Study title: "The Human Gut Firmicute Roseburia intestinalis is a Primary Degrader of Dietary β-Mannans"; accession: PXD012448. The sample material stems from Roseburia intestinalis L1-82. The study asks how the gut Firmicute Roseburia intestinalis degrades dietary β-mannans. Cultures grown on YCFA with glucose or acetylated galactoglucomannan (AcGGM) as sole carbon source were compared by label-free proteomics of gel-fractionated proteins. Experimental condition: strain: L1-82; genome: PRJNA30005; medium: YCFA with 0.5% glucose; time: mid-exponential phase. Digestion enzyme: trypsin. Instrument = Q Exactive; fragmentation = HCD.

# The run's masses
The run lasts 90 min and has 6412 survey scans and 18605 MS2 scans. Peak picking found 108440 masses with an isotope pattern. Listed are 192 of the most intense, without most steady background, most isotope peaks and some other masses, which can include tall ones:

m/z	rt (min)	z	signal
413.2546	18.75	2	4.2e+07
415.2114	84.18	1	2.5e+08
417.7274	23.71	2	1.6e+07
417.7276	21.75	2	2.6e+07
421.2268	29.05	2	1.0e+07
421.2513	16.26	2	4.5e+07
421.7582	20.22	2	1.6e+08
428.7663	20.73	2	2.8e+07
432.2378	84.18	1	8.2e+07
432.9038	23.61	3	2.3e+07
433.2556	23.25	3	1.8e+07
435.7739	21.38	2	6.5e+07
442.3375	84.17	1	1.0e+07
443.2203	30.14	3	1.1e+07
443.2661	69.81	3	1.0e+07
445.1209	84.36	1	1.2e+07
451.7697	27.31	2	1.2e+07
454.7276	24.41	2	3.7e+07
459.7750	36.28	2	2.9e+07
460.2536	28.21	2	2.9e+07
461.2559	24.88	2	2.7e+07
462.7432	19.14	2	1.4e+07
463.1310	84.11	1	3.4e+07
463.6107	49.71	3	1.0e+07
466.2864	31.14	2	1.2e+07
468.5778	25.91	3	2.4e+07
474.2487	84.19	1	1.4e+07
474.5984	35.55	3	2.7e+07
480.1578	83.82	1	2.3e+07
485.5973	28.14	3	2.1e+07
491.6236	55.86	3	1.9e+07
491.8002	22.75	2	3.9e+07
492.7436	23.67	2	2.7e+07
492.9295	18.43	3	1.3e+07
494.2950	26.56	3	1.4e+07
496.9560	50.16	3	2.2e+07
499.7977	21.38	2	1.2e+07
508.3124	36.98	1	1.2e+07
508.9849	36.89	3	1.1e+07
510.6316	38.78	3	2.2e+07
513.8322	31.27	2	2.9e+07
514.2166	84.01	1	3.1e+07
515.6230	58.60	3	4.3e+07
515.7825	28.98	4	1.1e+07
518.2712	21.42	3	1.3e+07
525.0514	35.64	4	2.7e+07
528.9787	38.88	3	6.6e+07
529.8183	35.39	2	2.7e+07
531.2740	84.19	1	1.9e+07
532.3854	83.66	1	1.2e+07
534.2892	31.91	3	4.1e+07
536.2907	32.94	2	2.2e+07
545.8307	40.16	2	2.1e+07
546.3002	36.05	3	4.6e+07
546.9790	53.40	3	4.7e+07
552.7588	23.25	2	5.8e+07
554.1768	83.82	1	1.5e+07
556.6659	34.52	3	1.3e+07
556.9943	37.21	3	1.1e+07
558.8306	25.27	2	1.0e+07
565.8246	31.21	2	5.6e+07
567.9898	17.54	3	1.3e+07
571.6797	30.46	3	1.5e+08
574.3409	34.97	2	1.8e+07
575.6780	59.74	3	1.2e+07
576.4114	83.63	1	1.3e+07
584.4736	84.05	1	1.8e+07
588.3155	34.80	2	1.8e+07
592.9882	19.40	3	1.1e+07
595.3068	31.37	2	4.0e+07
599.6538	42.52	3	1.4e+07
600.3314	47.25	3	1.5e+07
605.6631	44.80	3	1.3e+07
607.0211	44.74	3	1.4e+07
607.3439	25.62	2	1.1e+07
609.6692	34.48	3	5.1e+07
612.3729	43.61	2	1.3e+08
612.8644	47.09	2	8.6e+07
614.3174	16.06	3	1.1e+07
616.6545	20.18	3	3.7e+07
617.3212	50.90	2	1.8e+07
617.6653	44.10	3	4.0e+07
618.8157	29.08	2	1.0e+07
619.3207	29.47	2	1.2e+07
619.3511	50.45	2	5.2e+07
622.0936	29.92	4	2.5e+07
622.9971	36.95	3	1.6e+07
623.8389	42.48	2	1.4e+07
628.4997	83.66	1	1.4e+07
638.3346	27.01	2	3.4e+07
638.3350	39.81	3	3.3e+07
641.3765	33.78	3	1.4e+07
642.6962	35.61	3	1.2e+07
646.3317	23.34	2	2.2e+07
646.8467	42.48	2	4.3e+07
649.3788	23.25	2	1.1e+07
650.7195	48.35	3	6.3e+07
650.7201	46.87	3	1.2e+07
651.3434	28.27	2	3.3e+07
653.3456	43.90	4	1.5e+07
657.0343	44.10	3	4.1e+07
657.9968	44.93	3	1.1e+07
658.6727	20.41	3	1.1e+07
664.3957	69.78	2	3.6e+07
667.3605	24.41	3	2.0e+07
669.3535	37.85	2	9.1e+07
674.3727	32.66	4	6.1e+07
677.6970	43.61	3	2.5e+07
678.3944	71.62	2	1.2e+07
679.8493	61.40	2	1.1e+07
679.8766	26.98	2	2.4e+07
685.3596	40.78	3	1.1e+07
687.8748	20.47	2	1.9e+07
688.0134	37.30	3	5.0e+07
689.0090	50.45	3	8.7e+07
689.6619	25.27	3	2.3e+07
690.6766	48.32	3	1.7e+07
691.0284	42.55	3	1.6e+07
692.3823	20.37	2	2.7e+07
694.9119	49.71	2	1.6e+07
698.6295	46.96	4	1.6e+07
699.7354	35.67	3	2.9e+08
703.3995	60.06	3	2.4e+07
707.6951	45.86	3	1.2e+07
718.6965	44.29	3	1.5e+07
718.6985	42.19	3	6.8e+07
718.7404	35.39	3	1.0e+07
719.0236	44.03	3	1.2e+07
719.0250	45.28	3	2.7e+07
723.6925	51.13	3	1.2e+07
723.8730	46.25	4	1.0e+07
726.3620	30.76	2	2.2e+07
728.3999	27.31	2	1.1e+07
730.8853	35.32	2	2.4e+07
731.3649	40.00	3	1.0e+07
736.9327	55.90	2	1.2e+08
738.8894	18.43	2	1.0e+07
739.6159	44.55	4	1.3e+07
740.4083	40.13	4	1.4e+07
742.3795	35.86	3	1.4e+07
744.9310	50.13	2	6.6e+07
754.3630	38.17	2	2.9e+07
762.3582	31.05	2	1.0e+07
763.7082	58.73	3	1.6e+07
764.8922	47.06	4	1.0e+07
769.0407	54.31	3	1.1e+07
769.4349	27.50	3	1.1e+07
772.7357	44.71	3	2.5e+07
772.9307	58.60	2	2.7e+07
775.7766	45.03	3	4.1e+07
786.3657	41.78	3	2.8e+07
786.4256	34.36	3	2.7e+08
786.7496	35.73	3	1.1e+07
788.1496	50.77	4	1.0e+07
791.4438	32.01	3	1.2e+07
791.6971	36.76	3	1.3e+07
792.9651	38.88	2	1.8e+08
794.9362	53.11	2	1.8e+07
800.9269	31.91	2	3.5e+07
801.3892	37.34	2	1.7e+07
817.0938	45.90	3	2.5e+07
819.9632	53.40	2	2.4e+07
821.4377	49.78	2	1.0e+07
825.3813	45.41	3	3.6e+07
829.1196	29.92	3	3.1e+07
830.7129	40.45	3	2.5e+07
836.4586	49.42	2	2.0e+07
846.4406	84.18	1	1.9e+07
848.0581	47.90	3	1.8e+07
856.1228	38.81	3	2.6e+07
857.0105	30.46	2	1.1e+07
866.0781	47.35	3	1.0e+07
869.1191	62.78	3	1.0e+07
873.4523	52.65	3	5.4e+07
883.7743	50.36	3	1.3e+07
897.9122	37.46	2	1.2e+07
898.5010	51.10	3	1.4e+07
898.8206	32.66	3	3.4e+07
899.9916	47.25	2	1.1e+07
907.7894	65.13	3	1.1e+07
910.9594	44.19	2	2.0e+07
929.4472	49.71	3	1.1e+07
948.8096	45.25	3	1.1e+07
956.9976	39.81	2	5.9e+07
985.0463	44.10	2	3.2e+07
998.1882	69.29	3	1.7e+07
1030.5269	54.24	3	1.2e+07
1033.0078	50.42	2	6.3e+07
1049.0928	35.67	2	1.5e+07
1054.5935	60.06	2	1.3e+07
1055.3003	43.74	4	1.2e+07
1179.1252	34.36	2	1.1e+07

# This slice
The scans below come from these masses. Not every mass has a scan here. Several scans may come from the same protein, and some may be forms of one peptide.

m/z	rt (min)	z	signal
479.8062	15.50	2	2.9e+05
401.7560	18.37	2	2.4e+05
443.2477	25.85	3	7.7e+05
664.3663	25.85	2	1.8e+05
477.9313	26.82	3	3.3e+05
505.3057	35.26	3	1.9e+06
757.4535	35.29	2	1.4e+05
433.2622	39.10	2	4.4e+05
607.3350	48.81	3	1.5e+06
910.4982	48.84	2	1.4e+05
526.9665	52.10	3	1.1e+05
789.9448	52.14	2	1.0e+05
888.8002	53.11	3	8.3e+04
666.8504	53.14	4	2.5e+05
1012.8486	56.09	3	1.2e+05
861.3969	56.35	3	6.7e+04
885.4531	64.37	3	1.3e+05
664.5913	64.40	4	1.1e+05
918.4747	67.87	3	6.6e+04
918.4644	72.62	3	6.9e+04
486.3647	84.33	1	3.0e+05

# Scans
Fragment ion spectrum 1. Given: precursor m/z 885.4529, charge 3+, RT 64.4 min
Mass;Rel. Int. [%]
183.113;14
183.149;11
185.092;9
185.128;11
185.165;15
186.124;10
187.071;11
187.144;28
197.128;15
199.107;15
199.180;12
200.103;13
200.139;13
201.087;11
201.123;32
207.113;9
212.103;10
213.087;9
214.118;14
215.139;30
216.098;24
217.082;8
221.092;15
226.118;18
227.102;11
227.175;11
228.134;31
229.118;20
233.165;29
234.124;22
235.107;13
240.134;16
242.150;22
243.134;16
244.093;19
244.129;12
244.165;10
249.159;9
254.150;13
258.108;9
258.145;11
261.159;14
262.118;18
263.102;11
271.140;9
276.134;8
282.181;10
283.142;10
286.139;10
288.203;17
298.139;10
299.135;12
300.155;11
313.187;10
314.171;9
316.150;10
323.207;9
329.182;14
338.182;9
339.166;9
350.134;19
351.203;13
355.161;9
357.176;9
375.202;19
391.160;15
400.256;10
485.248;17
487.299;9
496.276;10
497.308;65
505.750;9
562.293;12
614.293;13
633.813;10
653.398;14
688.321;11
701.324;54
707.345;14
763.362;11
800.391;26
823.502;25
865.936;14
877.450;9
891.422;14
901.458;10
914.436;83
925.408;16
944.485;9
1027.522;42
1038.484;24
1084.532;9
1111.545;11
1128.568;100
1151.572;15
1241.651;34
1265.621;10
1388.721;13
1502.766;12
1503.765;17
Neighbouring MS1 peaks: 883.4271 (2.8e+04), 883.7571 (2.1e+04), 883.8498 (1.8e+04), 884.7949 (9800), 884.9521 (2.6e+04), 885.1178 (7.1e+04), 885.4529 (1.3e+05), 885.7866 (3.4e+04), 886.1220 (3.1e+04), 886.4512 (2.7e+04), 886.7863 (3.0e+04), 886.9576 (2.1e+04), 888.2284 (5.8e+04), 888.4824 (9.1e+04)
Call: DKEKFDQFINFLTINVSEFYR isolated at M+1
Certainty: 98%
Annotated peaks: {"226.118": "b2-H2O", "227.102": "b2-NH3", "244.129": "b2", "298.139": "int. VSE-H2O", "299.135": "y4-NH3++", "316.150": "int. VSE", "329.182": "int. TIN", "338.182": "y2", "355.161": "b3-H2O", "375.202": "int. FIN", "391.160": "int. FDQ", "485.248": "y3", "505.750": "y8-NH3++", "614.293": "y4", "701.324": "y5", "763.362": "b6", "800.391": "y6", "891.422": "b7", "914.436": "y7", "1027.522": "y8", "1038.484": "b8", "1111.545": "y9-NH3", "1128.568": "y9", "1151.572": "b9", "1241.651": "y10", "1265.621": "b10", "1388.721": "y11", "1502.766": "y12", "1503.765": "y12 iso1"}

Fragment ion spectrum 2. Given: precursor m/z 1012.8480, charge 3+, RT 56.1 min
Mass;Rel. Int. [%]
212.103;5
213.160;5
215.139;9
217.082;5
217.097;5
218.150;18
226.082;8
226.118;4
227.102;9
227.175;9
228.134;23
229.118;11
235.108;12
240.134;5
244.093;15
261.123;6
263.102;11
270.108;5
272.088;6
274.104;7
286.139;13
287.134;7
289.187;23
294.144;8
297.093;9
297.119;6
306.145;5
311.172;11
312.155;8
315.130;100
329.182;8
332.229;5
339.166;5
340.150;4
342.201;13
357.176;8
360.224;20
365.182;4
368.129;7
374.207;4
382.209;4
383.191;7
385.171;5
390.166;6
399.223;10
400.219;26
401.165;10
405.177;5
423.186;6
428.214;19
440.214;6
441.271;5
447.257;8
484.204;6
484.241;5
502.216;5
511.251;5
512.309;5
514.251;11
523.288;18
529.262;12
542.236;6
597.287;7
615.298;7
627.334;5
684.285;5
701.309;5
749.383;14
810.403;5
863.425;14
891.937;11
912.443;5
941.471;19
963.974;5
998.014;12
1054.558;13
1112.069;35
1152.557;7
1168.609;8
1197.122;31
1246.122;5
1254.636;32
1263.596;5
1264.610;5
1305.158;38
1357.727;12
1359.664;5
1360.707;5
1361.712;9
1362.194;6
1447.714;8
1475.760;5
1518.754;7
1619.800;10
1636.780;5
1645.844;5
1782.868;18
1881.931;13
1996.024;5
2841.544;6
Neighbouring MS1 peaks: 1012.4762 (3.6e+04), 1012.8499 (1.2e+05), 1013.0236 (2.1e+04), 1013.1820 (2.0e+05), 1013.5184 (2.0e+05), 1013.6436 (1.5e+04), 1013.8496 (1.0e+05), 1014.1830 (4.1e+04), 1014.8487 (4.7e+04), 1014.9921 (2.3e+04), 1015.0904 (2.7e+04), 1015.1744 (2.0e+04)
Call: AENLTDGIDLIVYTAAIREDNPEYAAAK
Certainty: 99%
Annotated peaks: {"212.103": "int. NP", "213.160": "int. IV", "215.139": "int. LT", "217.082": "int. TD", "218.150": "y2", "226.082": "int. EN-H2O", "227.102": "int. PE", "227.175": "int. LI", "228.134": "int. NL", "229.118": "int. ID", "235.108": "int. YA", "244.093": "int. EN", "274.104": "int. TDG", "286.139": "int. DGI", "287.134": "a3", "289.187": "y3", "297.119": "b3-H2O", "306.145": "int. YAA", "311.172": "int. NLT-H2O", "315.130": "b3", "329.182": "int. NLT", "339.166": "int. ENL-H2O", "342.201": "int. IDL", "357.176": "int. ENL", "360.224": "y4", "390.166": "int. PEY", "399.223": "int. GIDL", "400.219": "a4", "401.165": "int. DGID", "428.214": "b4", "441.271": "int. DLIV", "511.251": "b5-H2O", "523.288": "y5", "529.262": "b5", "684.285": "b7-NH3", "701.309": "b7", "749.383": "y7", "810.403": "y15++", "863.425": "y8", "891.937": "y16++", "941.471": "y17++", "998.014": "y18++", "1054.558": "y19++", "1112.069": "y20++", "1168.609": "y21++", "1197.122": "y22++", "1246.122": "y23-NH3++", "1263.596": "y11", "1264.610": "y11 iso1", "1305.158": "y24++", "1359.664": "y12-NH3", "1361.712": "y25++", "1447.714": "y13", "1518.754": "prec++", "1619.800": "y15", "1782.868": "y16", "1881.931": "y17"}

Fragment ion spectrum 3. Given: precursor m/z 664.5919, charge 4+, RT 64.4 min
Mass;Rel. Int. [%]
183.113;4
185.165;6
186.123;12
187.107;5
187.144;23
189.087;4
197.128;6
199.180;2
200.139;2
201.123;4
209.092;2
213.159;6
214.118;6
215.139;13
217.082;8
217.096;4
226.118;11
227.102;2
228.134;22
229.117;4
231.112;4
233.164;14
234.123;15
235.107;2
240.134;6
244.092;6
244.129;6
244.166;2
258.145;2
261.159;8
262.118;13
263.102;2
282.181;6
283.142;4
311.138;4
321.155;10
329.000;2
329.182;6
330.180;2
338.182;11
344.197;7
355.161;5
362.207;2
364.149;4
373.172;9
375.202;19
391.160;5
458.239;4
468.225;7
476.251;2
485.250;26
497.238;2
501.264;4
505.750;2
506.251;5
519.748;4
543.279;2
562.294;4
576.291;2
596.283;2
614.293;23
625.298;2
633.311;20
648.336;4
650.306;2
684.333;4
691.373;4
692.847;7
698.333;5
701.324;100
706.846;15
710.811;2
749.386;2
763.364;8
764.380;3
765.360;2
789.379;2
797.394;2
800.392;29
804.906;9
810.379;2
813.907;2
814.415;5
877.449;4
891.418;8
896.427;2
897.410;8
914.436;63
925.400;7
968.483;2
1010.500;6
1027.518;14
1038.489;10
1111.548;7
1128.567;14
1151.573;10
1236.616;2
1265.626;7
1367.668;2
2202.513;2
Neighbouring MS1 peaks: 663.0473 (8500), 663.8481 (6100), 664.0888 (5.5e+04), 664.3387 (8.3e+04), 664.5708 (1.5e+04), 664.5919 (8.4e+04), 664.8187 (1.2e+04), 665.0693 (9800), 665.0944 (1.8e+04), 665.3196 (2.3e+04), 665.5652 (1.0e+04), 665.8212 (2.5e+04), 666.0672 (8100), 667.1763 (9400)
Call: DKEKFDQFINFLTINVSEFYR isolated at M+2
Certainty: 99%
Annotated peaks: {"186.123": "int. NV-CO", "187.107": "int. VS", "187.144": "int. LT-CO", "189.087": "int. SE-CO", "197.128": "int. LT-H2O", "200.139": "int. IN-CO", "214.118": "int. NV", "215.139": "int. LT", "217.082": "int. SE", "226.118": "b2-H2O", "227.102": "b2-NH3", "228.134": "int. IN", "233.164": "int. FI-CO", "234.123": "int. NF-CO", "235.107": "int. FD-CO", "240.134": "int. KE-H2O", "244.092": "int. DQ", "244.129": "b2", "258.145": "int. KE", "261.159": "int. FI", "262.118": "int. NF", "263.102": "int. FD", "283.142": "int. FY-CO", "311.138": "int. FY", "321.155": "y2-NH3", "329.182": "int. TIN", "338.182": "y2", "344.197": "int. FLT-H2O", "355.161": "b3-H2O", "362.207": "int. FLT", "364.149": "int. SEF", "373.172": "b3", "375.202": "int. FIN", "391.160": "int. FDQ", "468.225": "y3-NH3", "476.251": "int. NFLT", "485.250": "y3", "501.264": "b4", "505.750": "y8-NH3++", "506.251": "y8-NH3++ iso1", "519.748": "b8++", "576.291": "b9++", "596.283": "y4-H2O", "614.293": "y4", "633.311": "b10++", "648.336": "b5", "698.333": "b11-NH3++", "701.324": "y5", "706.846": "b11++", "763.364": "b6", "800.392": "y6", "804.906": "b13-H2O++", "813.907": "b13++", "814.415": "b13++ iso1", "891.418": "b7", "896.427": "y7-H2O", "897.410": "y7-NH3", "914.436": "y7", "1010.500": "y8-NH3", "1027.518": "y8", "1038.489": "b8", "1111.548": "y9-NH3", "1128.567": "y9", "1151.573": "b9", "1265.626": "b10"}

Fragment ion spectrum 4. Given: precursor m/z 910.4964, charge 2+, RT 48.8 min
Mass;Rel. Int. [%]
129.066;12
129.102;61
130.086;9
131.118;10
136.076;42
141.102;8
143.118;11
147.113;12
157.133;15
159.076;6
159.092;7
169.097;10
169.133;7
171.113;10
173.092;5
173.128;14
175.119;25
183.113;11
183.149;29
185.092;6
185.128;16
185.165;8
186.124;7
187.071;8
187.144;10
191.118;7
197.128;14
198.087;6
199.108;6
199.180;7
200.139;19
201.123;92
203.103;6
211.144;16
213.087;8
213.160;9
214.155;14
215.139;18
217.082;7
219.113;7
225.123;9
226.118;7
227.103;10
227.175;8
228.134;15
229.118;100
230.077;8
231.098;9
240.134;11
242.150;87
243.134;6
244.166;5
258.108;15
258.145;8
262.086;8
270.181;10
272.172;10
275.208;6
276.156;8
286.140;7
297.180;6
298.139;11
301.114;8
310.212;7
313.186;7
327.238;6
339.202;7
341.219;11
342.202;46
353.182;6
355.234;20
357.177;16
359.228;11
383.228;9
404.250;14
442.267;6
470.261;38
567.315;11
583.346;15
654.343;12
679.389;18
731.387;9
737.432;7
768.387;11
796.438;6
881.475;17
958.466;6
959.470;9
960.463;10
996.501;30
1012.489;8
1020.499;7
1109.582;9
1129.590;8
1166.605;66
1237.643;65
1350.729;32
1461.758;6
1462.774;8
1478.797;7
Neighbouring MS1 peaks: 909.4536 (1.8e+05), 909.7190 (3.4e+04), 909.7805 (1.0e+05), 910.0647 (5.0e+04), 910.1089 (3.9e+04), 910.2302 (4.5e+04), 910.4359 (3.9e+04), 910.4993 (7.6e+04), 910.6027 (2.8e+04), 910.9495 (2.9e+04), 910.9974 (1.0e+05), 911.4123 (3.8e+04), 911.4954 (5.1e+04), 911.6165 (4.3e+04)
Call: DILQLAGIDLNSYKEK
Certainty: 99%
Annotated peaks: {"129.066": "int. AG", "129.102": "y1-H2O", "130.086": "y1-NH3", "136.076": "immonium Y", "143.118": "int. GI-CO", "147.113": "y1", "157.133": "int. LA-CO", "171.113": "int. GI", "185.128": "int. LA", "199.180": "int. IL-CO", "200.139": "int. LN-CO", "201.123": "a2", "214.155": "int. LQ-CO", "227.175": "int. IL", "228.134": "int. LN", "229.118": "b2", "242.150": "int. LQ", "258.145": "y2-H2O", "276.156": "y2", "286.140": "int. GID", "313.186": "int. QLA", "342.202": "b3", "355.234": "int. ILQ", "357.177": "int. AGID", "404.250": "y3", "442.267": "a4", "470.261": "b4", "567.315": "y4", "583.346": "b5", "654.343": "y5", "731.387": "y13-NH3++", "768.387": "y6", "796.438": "y14++", "881.475": "y7", "996.501": "y8", "1109.582": "y9", "1166.605": "y10", "1237.643": "y11", "1350.729": "y12", "1461.758": "y13-NH3", "1462.774": "y13-NH3 iso1", "1478.797": "y13"}

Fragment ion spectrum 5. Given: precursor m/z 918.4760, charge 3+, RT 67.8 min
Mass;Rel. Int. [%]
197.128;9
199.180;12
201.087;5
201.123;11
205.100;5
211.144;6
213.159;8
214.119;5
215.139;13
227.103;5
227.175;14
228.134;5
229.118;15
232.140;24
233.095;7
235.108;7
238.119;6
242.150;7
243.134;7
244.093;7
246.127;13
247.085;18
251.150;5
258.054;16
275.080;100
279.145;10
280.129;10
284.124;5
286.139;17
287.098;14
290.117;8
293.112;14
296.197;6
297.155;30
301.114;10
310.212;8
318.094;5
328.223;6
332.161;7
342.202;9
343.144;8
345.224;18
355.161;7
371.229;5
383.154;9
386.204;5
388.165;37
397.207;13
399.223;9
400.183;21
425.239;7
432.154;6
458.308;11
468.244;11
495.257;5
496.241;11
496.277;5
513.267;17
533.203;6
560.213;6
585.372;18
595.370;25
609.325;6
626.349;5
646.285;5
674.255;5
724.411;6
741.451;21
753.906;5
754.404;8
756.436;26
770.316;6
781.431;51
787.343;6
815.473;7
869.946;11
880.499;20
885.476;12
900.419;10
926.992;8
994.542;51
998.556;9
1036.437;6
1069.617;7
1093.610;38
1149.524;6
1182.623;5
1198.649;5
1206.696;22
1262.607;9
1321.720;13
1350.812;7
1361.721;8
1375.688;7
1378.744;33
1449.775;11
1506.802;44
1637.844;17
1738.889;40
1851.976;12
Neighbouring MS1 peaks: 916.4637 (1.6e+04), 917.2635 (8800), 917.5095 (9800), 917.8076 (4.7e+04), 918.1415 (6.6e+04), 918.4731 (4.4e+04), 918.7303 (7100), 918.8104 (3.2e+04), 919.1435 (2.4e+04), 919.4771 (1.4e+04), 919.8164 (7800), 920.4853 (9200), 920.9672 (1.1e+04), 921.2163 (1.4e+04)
Call: NC(+57.02)INGDLLITMGAGDIVNVGEHLLGR isolated at M+2
Certainty: 99%
Annotated peaks: {"197.128": "int. IT-H2O", "199.180": "int. LL-CO", "201.123": "int. DL-CO", "205.100": "int. TM-CO", "213.159": "int. IV", "214.119": "int. VN", "215.139": "int. IT", "227.175": "int. LL", "228.134": "int. IN", "229.118": "int. DL", "232.140": "y2", "233.095": "int. TM", "244.093": "int. AGD", "247.085": "a2", "251.150": "int. HL", "258.054": "b2-NH3", "275.080": "b2", "286.139": "int. GDL", "287.098": "int. NGD", "290.117": "int. TMG", "301.114": "int. GAGD", "310.212": "int. LIT-H2O", "328.223": "int. LIT", "342.202": "int. DLL", "345.224": "y3", "388.165": "b3", "399.223": "int. GDLL", "400.183": "int. INGD", "458.308": "y4", "595.370": "y5", "674.255": "b6", "724.411": "y6", "753.906": "y15++", "754.404": "y15++ iso1", "770.316": "b7-NH3", "781.431": "y7", "787.343": "b7", "869.946": "y17++", "880.499": "y8", "900.419": "b8", "994.542": "y9", "1093.610": "y10", "1182.623": "y23++", "1206.696": "y11", "1321.720": "y12", "1361.721": "y13-NH3", "1378.744": "y13", "1449.775": "y14", "1506.802": "y15", "1637.844": "y16", "1738.889": "y17", "1851.976": "y18"}

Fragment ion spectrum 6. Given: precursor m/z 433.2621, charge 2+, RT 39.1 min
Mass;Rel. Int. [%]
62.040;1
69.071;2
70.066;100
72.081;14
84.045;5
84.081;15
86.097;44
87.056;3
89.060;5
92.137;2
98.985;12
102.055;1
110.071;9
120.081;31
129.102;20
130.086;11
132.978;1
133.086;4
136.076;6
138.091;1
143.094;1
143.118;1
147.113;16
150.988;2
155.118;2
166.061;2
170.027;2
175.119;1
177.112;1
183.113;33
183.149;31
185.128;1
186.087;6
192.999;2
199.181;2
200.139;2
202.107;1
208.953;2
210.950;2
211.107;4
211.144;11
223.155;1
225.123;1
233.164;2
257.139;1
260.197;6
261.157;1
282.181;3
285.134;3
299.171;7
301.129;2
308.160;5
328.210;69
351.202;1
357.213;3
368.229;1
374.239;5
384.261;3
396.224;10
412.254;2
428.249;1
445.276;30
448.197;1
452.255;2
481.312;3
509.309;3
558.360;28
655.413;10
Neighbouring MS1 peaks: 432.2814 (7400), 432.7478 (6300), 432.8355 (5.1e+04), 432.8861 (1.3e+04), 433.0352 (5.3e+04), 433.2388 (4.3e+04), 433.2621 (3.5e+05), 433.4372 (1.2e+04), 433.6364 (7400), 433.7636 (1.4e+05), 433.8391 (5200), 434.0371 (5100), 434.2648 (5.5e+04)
Call: (-17.03)-QVPLANIK
Certainty: 99%
Annotated peaks: {"70.066": "immonium P", "72.081": "immonium V", "84.045": "a1", "84.081": "immonium K-NH3", "86.097": "immonium L/I", "87.056": "immonium N", "129.102": "y1-H2O", "130.086": "y1-NH3", "147.113": "y1", "183.113": "a2", "183.149": "int. PL-CO", "185.128": "int. LA", "186.087": "int. AN", "211.107": "b2", "211.144": "int. PL", "260.197": "y2", "282.181": "int. PLA", "299.171": "int. LAN", "308.160": "b3", "328.210": "y6++", "357.213": "y3-NH3", "374.239": "y3", "396.224": "int. PLAN", "412.254": "int. LANI", "428.249": "y4-NH3", "445.276": "y4", "509.309": "int. PLANI", "558.360": "y5", "655.413": "y6"}

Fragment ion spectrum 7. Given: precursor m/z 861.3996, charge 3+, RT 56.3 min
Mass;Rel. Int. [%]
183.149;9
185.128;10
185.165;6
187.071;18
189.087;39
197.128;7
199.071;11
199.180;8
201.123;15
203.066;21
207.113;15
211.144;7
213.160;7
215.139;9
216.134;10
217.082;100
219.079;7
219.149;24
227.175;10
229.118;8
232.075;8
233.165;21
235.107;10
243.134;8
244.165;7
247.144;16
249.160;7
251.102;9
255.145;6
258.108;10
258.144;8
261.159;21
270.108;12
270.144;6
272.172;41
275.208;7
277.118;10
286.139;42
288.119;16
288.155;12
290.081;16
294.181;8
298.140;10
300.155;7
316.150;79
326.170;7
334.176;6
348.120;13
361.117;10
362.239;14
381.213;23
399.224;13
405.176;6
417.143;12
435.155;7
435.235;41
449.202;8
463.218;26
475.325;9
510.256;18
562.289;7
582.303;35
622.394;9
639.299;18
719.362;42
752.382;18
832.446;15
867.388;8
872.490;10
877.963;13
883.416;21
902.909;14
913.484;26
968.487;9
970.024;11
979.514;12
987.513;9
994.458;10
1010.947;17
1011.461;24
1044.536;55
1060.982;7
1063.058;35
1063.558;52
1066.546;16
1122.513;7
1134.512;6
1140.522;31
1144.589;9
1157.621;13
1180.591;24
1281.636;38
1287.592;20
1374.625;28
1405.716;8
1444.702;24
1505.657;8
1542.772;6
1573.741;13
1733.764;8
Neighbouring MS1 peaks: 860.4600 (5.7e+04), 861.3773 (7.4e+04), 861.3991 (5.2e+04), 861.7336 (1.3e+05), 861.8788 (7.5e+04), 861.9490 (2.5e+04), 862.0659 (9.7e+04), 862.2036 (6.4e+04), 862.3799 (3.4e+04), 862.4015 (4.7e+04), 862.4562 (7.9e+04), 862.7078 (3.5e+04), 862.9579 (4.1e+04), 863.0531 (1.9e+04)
Call: SDIFVSEAC(+57.02)EYTNSFLHFYPR
Certainty: 99%
Annotated peaks: {"203.066": "b2", "255.145": "y2-NH3", "270.108": "int. SEA-H2O", "272.172": "y2", "288.119": "int. SEA", "288.155": "a3", "298.140": "b3-H2O", "316.150": "b3", "334.176": "int. FVS", "361.117": "int. EAC(+57.02)", "435.235": "y3", "463.218": "b4", "562.289": "b5", "582.303": "y4", "719.362": "y5", "832.446": "y6", "867.388": "y13++", "902.909": "y14++", "979.514": "y7", "1010.947": "y16++", "1066.546": "y8", "1180.591": "y9", "1281.636": "y10", "1444.702": "y11", "1573.741": "y12", "1733.764": "y13"}
Another precursor seems to contribute: SEMSFEQMLEESFK (2+, m/z 861.38): b2 217.082, y2 294.181, b3 348.120, y3 381.213, b4 435.155, y4 510.256, y5 639.299, y6 752.382, y7 883.416, y9 1140.522, y10 1287.592, y11 1374.625, y12 1505.657

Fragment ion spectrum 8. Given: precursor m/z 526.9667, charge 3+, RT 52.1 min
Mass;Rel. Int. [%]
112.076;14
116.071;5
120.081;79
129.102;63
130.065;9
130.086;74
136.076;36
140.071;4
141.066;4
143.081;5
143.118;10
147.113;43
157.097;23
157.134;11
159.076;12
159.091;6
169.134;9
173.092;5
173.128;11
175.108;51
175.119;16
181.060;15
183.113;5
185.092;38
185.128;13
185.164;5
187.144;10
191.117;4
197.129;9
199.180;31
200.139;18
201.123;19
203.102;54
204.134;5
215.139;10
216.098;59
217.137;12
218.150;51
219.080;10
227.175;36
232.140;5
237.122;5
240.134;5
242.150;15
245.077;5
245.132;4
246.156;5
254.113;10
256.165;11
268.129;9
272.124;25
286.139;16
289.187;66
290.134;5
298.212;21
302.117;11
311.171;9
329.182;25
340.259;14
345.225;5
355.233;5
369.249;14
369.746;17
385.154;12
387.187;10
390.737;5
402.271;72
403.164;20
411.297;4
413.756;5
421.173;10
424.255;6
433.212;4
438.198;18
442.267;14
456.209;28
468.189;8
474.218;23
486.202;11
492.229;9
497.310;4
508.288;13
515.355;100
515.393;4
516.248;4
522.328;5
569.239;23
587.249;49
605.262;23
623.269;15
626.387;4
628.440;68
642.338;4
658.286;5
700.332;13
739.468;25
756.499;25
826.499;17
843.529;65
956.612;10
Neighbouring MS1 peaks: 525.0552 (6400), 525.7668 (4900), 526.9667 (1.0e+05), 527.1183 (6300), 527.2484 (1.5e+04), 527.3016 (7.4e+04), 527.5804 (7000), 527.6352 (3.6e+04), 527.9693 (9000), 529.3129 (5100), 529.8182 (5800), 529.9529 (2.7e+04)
Call: TTTTSMISQILLAAK
Certainty: 99%
Annotated peaks: {"129.102": "y1-H2O", "130.086": "y1-NH3", "143.081": "int. AA", "147.113": "y1", "157.134": "int. LA-CO", "175.108": "a2", "185.092": "b2-H2O", "185.128": "int. LA", "199.180": "int. IL-CO", "200.139": "y2-H2O", "201.123": "y2-NH3", "203.102": "b2", "216.098": "int. SQ", "217.137": "int. MI-CO", "218.150": "y2", "219.080": "int. SM", "227.175": "int. IL", "242.150": "int. QI", "245.132": "int. MI", "256.165": "int. LAA", "272.124": "int. TTS-H2O", "286.139": "b3-H2O", "289.187": "y3", "290.134": "int. TTS", "298.212": "int. LLA", "311.171": "int. ISQ-H2O", "329.182": "int. ISQ", "340.259": "int. ILL", "355.233": "int. QIL", "369.249": "int. LLAA", "387.187": "b4-H2O", "402.271": "y4", "411.297": "int. ILLA", "413.756": "y8-NH3++", "421.173": "int. TTSM", "433.212": "int. TSMI", "442.267": "int. ISQI", "474.218": "b5-H2O", "492.229": "b5", "515.355": "y5", "605.262": "b6-H2O", "623.269": "b6", "628.440": "y6", "739.468": "y7-NH3", "756.499": "y7", "826.499": "y8-NH3", "843.529": "y8", "956.612": "y9"}

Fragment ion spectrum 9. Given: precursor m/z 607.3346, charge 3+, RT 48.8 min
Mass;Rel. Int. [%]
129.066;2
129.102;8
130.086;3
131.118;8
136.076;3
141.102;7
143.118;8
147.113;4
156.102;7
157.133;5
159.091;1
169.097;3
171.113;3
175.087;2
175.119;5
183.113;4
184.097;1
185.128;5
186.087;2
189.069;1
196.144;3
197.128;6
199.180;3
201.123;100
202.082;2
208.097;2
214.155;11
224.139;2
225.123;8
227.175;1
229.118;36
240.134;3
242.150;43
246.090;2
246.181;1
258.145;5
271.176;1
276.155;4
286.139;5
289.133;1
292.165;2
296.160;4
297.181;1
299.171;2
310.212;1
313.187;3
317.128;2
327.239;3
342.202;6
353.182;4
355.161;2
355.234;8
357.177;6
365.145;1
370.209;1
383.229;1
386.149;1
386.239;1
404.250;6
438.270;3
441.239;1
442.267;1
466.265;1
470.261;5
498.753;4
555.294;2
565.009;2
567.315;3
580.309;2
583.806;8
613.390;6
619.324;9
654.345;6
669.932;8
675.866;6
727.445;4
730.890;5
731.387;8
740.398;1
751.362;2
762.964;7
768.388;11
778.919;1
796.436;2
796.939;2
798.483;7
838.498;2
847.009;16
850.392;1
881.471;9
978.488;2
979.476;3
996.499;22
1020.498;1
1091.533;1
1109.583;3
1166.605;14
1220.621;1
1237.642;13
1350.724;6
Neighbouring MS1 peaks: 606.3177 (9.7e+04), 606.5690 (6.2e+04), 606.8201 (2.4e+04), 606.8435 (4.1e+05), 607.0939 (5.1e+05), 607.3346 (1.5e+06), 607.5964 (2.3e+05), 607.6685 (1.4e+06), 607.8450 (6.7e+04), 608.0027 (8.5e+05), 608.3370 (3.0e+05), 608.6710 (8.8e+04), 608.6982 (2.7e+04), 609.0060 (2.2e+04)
Same neutral mass as scan 4, in a different charge state and at about the same time. Recurring here: scan 4's y6, y7, y8, y9, y10, y11, y12 and y14++.
Call: DILQLAGIDLNSYKEK
Certainty: 99%
Annotated peaks: {"129.066": "int. AG", "129.102": "y1-H2O", "130.086": "y1-NH3", "136.076": "immonium Y", "143.118": "int. GI-CO", "147.113": "y1", "157.133": "int. LA-CO", "171.113": "int. GI", "185.128": "int. LA", "199.180": "int. IL-CO", "201.123": "a2", "202.082": "int. NS", "214.155": "int. LQ-CO", "227.175": "int. IL", "229.118": "b2", "242.150": "int. LQ", "258.145": "y2-H2O", "276.155": "y2", "286.139": "int. GID", "292.165": "int. YK", "313.187": "int. QLA", "342.202": "b3", "355.234": "int. ILQ", "357.177": "int. AGID", "365.145": "int. NSY", "370.209": "int. QLAG", "386.239": "y3-H2O", "404.250": "y3", "441.239": "y7++", "442.267": "a4", "470.261": "b4", "498.753": "y8++", "555.294": "y9++", "567.315": "y4", "583.806": "y10++", "619.324": "y11++", "654.345": "y5", "675.866": "y12++", "730.890": "y13-H2O++", "731.387": "y13-NH3++", "751.362": "y6-NH3", "768.388": "y6", "796.436": "y14++", "796.939": "y14++ iso1", "881.471": "y7", "978.488": "y8-H2O", "979.476": "y8-NH3", "996.499": "y8", "1109.583": "y9", "1166.605": "y10", "1220.621": "y11-NH3", "1237.642": "y11", "1350.724": "y12"}

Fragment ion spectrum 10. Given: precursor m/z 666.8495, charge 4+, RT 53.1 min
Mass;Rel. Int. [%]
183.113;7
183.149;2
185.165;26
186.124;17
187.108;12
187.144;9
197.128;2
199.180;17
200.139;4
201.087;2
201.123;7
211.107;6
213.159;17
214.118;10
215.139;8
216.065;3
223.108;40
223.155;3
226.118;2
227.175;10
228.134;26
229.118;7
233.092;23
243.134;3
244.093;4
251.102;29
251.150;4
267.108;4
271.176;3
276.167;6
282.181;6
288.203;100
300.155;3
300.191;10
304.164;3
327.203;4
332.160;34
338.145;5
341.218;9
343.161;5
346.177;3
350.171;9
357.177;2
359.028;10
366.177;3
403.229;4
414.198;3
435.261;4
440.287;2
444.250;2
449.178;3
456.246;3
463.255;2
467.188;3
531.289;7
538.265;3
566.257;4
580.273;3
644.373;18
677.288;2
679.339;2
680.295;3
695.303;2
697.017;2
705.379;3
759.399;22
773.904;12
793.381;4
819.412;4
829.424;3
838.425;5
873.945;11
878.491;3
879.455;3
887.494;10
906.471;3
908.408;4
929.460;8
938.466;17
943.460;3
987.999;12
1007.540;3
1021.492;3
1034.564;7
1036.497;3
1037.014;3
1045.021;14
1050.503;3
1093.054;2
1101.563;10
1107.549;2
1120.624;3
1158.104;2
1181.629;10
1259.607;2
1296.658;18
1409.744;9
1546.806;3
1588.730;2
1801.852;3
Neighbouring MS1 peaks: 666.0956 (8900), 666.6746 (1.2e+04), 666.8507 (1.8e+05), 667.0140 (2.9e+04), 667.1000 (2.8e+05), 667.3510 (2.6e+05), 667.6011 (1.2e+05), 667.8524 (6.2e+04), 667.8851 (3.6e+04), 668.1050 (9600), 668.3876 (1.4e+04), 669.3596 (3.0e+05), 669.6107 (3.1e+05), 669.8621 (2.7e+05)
Call: YSVILNVEAEHLDFFKDIQDIR
Certainty: 99%
Annotated peaks: {"185.165": "int. VI-CO", "186.124": "int. NV-CO", "187.108": "int. SV", "199.180": "int. IL-CO", "200.139": "int. LN-CO", "201.087": "int. EA", "201.123": "int. VE-CO", "211.107": "int. VE-H2O", "213.159": "int. VI", "214.118": "int. NV", "223.108": "a2", "223.155": "int. HL-CO", "227.175": "int. IL", "228.134": "int. LN", "229.118": "int. VE", "233.092": "b2-H2O", "244.093": "int. QD", "251.102": "b2", "251.150": "int. HL", "267.108": "int. EH", "271.176": "y2-NH3", "282.181": "int. SVI-H2O", "288.203": "y2", "300.155": "int. VEA", "300.191": "int. SVI", "327.203": "int. LNV", "332.160": "b3-H2O", "338.145": "int. AEH", "341.218": "int. ILN", "343.161": "int. NVE", "350.171": "b3", "357.177": "int. DIQ", "366.177": "int. HLD", "403.229": "y3", "414.198": "int. NVEA", "435.261": "a4", "440.287": "int. VILN", "444.250": "y7++", "456.246": "int. LNVE", "463.255": "b4", "467.188": "int. EAEH", "531.289": "y4", "538.265": "int. DFFK", "644.373": "y5", "697.017": "y17+++", "705.379": "y11++", "759.399": "y6", "773.904": "y12++", "829.424": "y13-H2O++", "838.425": "y13++", "873.945": "y14++", "887.494": "y7", "929.460": "y15-H2O++", "938.466": "y15++", "987.999": "y16++", "1034.564": "y8", "1045.021": "y17++", "1093.054": "y18-NH3++", "1101.563": "y18++", "1158.104": "y19++", "1181.629": "y9", "1296.658": "y10", "1409.744": "y11", "1546.806": "y12"}

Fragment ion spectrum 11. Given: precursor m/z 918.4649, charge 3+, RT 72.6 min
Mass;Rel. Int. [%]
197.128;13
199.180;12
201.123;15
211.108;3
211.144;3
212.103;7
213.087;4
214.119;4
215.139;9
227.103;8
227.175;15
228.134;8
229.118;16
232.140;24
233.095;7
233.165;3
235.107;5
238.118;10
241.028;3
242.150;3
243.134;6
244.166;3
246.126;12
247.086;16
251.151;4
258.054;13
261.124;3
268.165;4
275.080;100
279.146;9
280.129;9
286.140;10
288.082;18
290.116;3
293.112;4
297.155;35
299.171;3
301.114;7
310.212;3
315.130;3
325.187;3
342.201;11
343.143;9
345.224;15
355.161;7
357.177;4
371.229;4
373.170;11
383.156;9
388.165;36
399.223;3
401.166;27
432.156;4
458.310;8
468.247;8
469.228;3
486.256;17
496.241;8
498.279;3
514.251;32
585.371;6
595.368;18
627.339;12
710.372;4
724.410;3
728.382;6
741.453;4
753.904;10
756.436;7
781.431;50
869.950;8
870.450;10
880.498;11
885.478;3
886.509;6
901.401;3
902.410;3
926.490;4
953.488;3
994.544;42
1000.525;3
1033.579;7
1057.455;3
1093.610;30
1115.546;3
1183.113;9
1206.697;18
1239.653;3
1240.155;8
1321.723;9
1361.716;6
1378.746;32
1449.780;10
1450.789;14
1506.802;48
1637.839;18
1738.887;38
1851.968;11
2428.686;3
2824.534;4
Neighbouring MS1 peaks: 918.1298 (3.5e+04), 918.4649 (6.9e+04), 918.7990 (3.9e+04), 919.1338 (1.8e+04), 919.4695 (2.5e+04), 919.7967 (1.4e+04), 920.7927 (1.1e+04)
Call: NC(+57.02)IN(+0.98)GDLLITMGAGDIVNVGEHLLGR isolated at M+1
Certainty: 90%
Annotated peaks: {"197.128": "int. IT-H2O", "199.180": "int. LL-CO", "201.123": "int. IN(+0.98)-CO", "214.119": "int. VN", "215.139": "int. IT", "227.175": "int. LL", "229.118": "int. IN(+0.98)", "232.140": "y2", "233.095": "int. TM", "247.086": "a2", "251.151": "int. HL", "258.054": "b2-NH3", "275.080": "b2", "286.140": "int. IN(+0.98)G", "288.082": "int. N(+0.98)GD", "290.116": "int. TMG", "301.114": "int. GAGD", "342.201": "int. DLL", "345.224": "y3", "357.177": "int. AGDI", "388.165": "b3", "399.223": "int. GDLL", "401.166": "int. IN(+0.98)GD", "458.310": "y4", "595.368": "y5", "724.410": "y6", "753.904": "y15++", "781.431": "y7", "869.950": "y17++", "870.450": "y17++ iso1", "880.498": "y8", "901.401": "b8", "902.410": "b8 iso1", "926.490": "y18++", "994.544": "y9", "1093.610": "y10", "1115.546": "b10", "1183.113": "y23++", "1206.697": "y11", "1239.653": "y24++", "1240.155": "y24++ iso1", "1321.723": "y12", "1361.716": "y13-NH3", "1378.746": "y13", "1449.780": "y14", "1450.789": "y14 iso1", "1506.802": "y15", "1637.839": "y16", "1738.887": "y17", "1851.968": "y18"}

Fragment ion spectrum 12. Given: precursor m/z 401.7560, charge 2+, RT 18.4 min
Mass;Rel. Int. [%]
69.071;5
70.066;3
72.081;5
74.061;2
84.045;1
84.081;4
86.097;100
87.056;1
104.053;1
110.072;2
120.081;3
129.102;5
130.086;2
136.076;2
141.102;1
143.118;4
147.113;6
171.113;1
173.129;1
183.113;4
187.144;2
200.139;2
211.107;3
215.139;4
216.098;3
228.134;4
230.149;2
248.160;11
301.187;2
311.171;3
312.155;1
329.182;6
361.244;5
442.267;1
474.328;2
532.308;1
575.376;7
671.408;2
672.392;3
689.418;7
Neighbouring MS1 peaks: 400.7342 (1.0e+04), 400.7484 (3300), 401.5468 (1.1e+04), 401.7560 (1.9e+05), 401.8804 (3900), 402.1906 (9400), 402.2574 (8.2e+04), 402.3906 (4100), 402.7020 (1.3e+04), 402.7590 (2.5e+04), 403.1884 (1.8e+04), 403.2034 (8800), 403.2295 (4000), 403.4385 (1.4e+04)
Call: INTLITK
Certainty: 99%
Annotated peaks: {"74.061": "immonium T", "84.081": "immonium K-NH3", "86.097": "immonium L/I", "87.056": "immonium N", "129.102": "y1-H2O", "130.086": "y1-NH3", "147.113": "y1", "187.144": "int. TL-CO", "200.139": "a2", "211.107": "b2-NH3", "215.139": "int. TL", "216.098": "int. NT", "228.134": "b2", "230.149": "y2-H2O", "248.160": "y2", "301.187": "a3", "311.171": "b3-H2O", "312.155": "b3-NH3", "329.182": "b3", "361.244": "y3", "442.267": "b4", "474.328": "y4", "575.376": "y5", "671.408": "y6-H2O", "672.392": "y6-NH3", "689.418": "y6"}

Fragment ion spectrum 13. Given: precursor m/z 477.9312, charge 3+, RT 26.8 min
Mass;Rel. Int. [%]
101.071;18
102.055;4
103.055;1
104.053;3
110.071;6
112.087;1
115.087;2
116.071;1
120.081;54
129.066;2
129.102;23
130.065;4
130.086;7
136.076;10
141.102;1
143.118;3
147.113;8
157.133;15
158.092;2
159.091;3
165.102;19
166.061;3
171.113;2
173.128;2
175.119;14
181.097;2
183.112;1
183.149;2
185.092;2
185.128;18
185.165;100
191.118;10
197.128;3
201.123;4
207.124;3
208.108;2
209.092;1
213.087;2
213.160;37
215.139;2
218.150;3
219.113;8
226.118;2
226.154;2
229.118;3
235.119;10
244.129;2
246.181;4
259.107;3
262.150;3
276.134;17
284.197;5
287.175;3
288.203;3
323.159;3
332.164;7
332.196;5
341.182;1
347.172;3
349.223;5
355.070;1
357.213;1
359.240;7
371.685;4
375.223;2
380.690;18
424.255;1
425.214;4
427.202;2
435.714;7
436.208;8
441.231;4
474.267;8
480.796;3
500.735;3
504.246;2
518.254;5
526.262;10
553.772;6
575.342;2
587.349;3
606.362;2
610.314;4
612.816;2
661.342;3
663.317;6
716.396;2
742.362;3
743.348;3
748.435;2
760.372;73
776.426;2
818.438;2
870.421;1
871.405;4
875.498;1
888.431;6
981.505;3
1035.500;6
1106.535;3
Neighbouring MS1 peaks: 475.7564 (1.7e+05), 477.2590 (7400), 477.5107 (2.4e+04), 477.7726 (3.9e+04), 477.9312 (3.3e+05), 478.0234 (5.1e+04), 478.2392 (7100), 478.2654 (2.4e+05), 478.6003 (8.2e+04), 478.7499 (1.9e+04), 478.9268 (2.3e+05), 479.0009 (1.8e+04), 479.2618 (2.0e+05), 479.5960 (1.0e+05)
Call: LVLAFQPHTYSR
Certainty: 99%
Annotated peaks: {"101.071": "immonium Q", "110.071": "immonium H", "112.087": "immonium R-NH3", "120.081": "immonium F", "136.076": "immonium Y", "157.133": "int. LA-CO", "158.092": "y1-NH3", "175.119": "y1", "185.128": "int. LA", "185.165": "a2", "191.118": "int. AF-CO", "207.124": "int. PH-CO", "213.160": "b2", "219.113": "int. AF", "226.118": "int. QP", "235.119": "int. PH", "262.150": "y2", "276.134": "int. FQ", "284.197": "int. VLA", "323.159": "y5-H2O++", "332.164": "y5++", "332.196": "int. LAF", "347.172": "int. AFQ", "371.685": "y6-H2O++", "380.690": "y6++", "425.214": "y3", "435.714": "y7-H2O++", "436.208": "y7-NH3++", "518.254": "y8++", "526.262": "y4", "553.772": "y9++", "610.314": "y10++", "663.317": "y5", "742.362": "y6-H2O", "743.348": "y6-NH3", "760.372": "y6", "870.421": "y7-H2O", "871.405": "y7-NH3", "888.431": "y7", "1035.500": "y8", "1106.535": "y9"}
Another precursor seems to contribute: LPDKYGWTVEVK (3+, m/z 478.93): y1 147.113, y2 246.181, y3 375.223, y5 575.342, y7 818.438, y8 981.505

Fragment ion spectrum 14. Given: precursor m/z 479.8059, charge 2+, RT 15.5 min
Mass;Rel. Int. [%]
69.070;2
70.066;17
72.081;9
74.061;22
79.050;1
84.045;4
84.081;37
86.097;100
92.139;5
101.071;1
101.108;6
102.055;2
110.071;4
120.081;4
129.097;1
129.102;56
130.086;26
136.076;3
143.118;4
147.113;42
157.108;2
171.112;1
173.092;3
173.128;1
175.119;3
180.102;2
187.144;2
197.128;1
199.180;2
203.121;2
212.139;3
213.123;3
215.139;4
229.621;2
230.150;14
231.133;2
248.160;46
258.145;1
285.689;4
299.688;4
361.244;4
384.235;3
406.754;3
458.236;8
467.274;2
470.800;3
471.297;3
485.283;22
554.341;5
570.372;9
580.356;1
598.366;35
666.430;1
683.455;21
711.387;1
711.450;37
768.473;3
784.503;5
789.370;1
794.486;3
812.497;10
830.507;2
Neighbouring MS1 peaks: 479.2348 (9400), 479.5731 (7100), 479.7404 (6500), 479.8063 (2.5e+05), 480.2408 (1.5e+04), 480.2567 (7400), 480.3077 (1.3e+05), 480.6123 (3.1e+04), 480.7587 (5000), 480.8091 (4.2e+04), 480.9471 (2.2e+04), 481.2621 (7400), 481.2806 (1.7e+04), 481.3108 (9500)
Relative to scan 12, this peptide measures about 156.10 Da heavier. Shared peaks include scan 12's y1, y2 and y3. Moved by the same mass: that scan's b2 to 384.235 (b3 here), b3 to 485.283 (b4 here), b4 to 598.366 (b5 here).
Call: RINTLITK
Certainty: 99%
Annotated peaks: {"74.061": "immonium T", "84.081": "immonium K-NH3", "86.097": "immonium L/I", "101.108": "immonium K", "129.102": "y1-H2O", "130.086": "y1-NH3", "147.113": "y1", "187.144": "int. TL-CO", "197.128": "int. TL-H2O", "215.139": "int. TL", "230.150": "y2-H2O", "231.133": "y2-NH3", "248.160": "y2", "299.688": "b5++", "361.244": "y3", "384.235": "b3", "406.754": "b7++", "467.274": "b4-H2O", "470.800": "prec-H2O++", "471.297": "prec-H2O++ iso1", "485.283": "b4", "570.372": "a5", "580.356": "b5-H2O", "598.366": "b5", "683.455": "a6", "711.450": "b6", "784.503": "a7", "794.486": "b7-H2O", "812.497": "b7"}

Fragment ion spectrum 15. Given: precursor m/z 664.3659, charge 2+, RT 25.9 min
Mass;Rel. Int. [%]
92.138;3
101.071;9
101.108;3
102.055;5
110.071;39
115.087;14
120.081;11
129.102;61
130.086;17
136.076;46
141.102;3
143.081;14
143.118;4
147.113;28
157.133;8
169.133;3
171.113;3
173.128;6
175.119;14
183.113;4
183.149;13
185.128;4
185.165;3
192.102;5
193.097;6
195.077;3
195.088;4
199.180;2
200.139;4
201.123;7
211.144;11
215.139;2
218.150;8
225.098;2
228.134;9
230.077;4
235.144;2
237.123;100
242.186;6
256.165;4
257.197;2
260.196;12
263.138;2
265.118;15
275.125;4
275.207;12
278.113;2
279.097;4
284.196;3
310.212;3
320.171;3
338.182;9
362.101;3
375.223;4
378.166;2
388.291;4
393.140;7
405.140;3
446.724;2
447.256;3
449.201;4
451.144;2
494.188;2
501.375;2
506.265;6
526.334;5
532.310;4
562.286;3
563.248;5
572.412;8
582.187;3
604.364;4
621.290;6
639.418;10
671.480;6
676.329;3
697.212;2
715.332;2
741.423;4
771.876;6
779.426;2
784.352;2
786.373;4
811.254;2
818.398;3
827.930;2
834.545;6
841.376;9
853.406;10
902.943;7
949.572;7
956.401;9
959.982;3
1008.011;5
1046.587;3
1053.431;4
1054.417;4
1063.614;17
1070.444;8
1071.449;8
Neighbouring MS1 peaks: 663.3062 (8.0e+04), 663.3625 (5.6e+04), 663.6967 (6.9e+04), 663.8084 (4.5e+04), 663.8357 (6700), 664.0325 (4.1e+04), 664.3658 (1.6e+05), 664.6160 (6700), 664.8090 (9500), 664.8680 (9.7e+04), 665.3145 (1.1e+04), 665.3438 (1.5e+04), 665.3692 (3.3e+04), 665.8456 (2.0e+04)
Call: TYNDYVALIKK
Certainty: 99%
Annotated peaks: {"101.108": "immonium K", "129.102": "y1-H2O", "130.086": "y1-NH3", "136.076": "immonium Y", "147.113": "y1", "237.123": "a2", "257.197": "y2-H2O", "265.118": "b2", "275.207": "y2", "284.196": "int. VAL", "378.166": "int. DYV", "388.291": "y3", "393.140": "int. YND", "447.256": "int. YVAL", "449.201": "int. DYVA", "494.188": "b4", "501.375": "y4", "532.310": "y9++", "572.412": "y5", "671.480": "y6", "834.545": "y7", "949.572": "y8", "1046.587": "y9-NH3", "1063.614": "y9"}

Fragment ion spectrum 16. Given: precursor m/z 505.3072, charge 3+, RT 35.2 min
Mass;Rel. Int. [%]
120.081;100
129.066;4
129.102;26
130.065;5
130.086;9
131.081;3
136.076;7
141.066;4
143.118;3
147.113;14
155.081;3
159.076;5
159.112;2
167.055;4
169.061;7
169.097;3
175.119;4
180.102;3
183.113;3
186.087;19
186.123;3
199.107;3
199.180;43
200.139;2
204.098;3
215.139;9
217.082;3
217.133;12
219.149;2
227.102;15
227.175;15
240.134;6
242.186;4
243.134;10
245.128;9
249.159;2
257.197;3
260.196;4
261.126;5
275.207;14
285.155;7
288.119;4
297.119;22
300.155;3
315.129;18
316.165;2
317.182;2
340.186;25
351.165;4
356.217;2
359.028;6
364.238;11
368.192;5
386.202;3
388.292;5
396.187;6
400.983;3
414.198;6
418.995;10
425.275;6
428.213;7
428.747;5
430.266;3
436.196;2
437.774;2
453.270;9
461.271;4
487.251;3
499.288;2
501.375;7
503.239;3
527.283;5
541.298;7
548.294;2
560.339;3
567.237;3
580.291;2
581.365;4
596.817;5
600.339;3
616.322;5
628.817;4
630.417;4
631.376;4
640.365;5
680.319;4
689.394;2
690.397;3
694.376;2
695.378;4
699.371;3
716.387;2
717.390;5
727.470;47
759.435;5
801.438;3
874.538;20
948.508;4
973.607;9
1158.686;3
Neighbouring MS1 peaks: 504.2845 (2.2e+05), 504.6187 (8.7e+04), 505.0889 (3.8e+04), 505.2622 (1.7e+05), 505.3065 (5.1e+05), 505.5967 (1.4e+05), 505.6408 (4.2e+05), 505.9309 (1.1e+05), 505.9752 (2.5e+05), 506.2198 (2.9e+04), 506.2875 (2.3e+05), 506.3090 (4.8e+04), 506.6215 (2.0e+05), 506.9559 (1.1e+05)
Call: ILEGQVFPELIKK
Certainty: 99%
Annotated peaks: {"120.081": "immonium F", "129.102": "y1-H2O", "130.086": "y1-NH3", "147.113": "y1", "186.087": "int. GQ", "199.107": "int. PE-CO", "199.180": "a2", "215.139": "int. LE-CO", "217.133": "int. FP-CO", "227.102": "int. PE", "227.175": "b2", "242.186": "int. IK", "243.134": "int. LE", "245.128": "int. FP", "257.197": "y2-H2O", "275.207": "y2", "285.155": "int. GQV", "297.119": "int. EGQ-H2O", "300.155": "int. LEG", "315.129": "int. EGQ", "340.186": "int. PEL", "356.217": "b3", "364.238": "y6++", "388.292": "y3", "414.198": "int. EGQV", "428.213": "int. LEGQ", "437.774": "y7++", "453.270": "int. PELI", "487.251": "int. FPEL", "501.375": "y4", "541.298": "b5", "581.365": "int. PELIK", "630.417": "y5", "640.365": "b6", "727.470": "y6", "874.538": "y7", "973.607": "y8", "1158.686": "y10"}

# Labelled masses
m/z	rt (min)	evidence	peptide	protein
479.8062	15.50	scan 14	RINTLITK	cheR
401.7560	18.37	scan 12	INTLITK	cheR
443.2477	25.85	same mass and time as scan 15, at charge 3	TYNDYVALIKK	cheR
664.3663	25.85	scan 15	TYNDYVALIKK	cheR
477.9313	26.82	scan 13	LVLAFQPHTYSR	murC
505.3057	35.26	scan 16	ILEGQVFPELIKK	cheR
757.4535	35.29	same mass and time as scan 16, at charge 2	ILEGQVFPELIKK	cheR
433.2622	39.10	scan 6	(-17.03)-QVPLANIK	cheR
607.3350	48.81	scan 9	DILQLAGIDLNSYKEK	cheR
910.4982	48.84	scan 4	DILQLAGIDLNSYKEK	cheR
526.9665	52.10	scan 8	TTTTSMISQILLAAK	murC
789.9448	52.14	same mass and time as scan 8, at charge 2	TTTTSMISQILLAAK	murC
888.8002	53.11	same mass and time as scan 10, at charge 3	YSVILNVEAEHLDFFKDIQDIR	murC
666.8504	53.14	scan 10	YSVILNVEAEHLDFFKDIQDIR	murC
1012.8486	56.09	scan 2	AENLTDGIDLIVYTAAIREDNPEYAAAK	murC
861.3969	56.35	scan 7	SDIFVSEAC(+57.02)EYTNSFLHFYPR	murC
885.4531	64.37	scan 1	DKEKFDQFINFLTINVSEFYR isolated at M+1	cheR
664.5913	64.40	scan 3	DKEKFDQFINFLTINVSEFYR isolated at M+2	cheR
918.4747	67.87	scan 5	NC(+57.02)INGDLLITMGAGDIVNVGEHLLGR isolated at M+2	murC
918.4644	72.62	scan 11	NC(+57.02)IN(+0.98)GDLLITMGAGDIVNVGEHLLGR isolated at M+1	murC
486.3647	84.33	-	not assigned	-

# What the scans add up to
- Scans 1, 3, 4, 6, 9, 12, 14, 15 and 16: 7 peptides of protein-glutamate O-methyltransferase (cheR, C7GDH8). These scans cover residues 13-28, 33-40, 45-76, 83-95 and 123-130 of its 260 residues.
- Scans 2, 5, 7, 8, 10, 11 and 13: 6 peptides of UDP-N-acetylmuramate--L-alanine ligase (murC, C7G8C2). These scans cover residues 63-90, 123-137, 160-202, 357-368 and 434-459 of its 459 residues.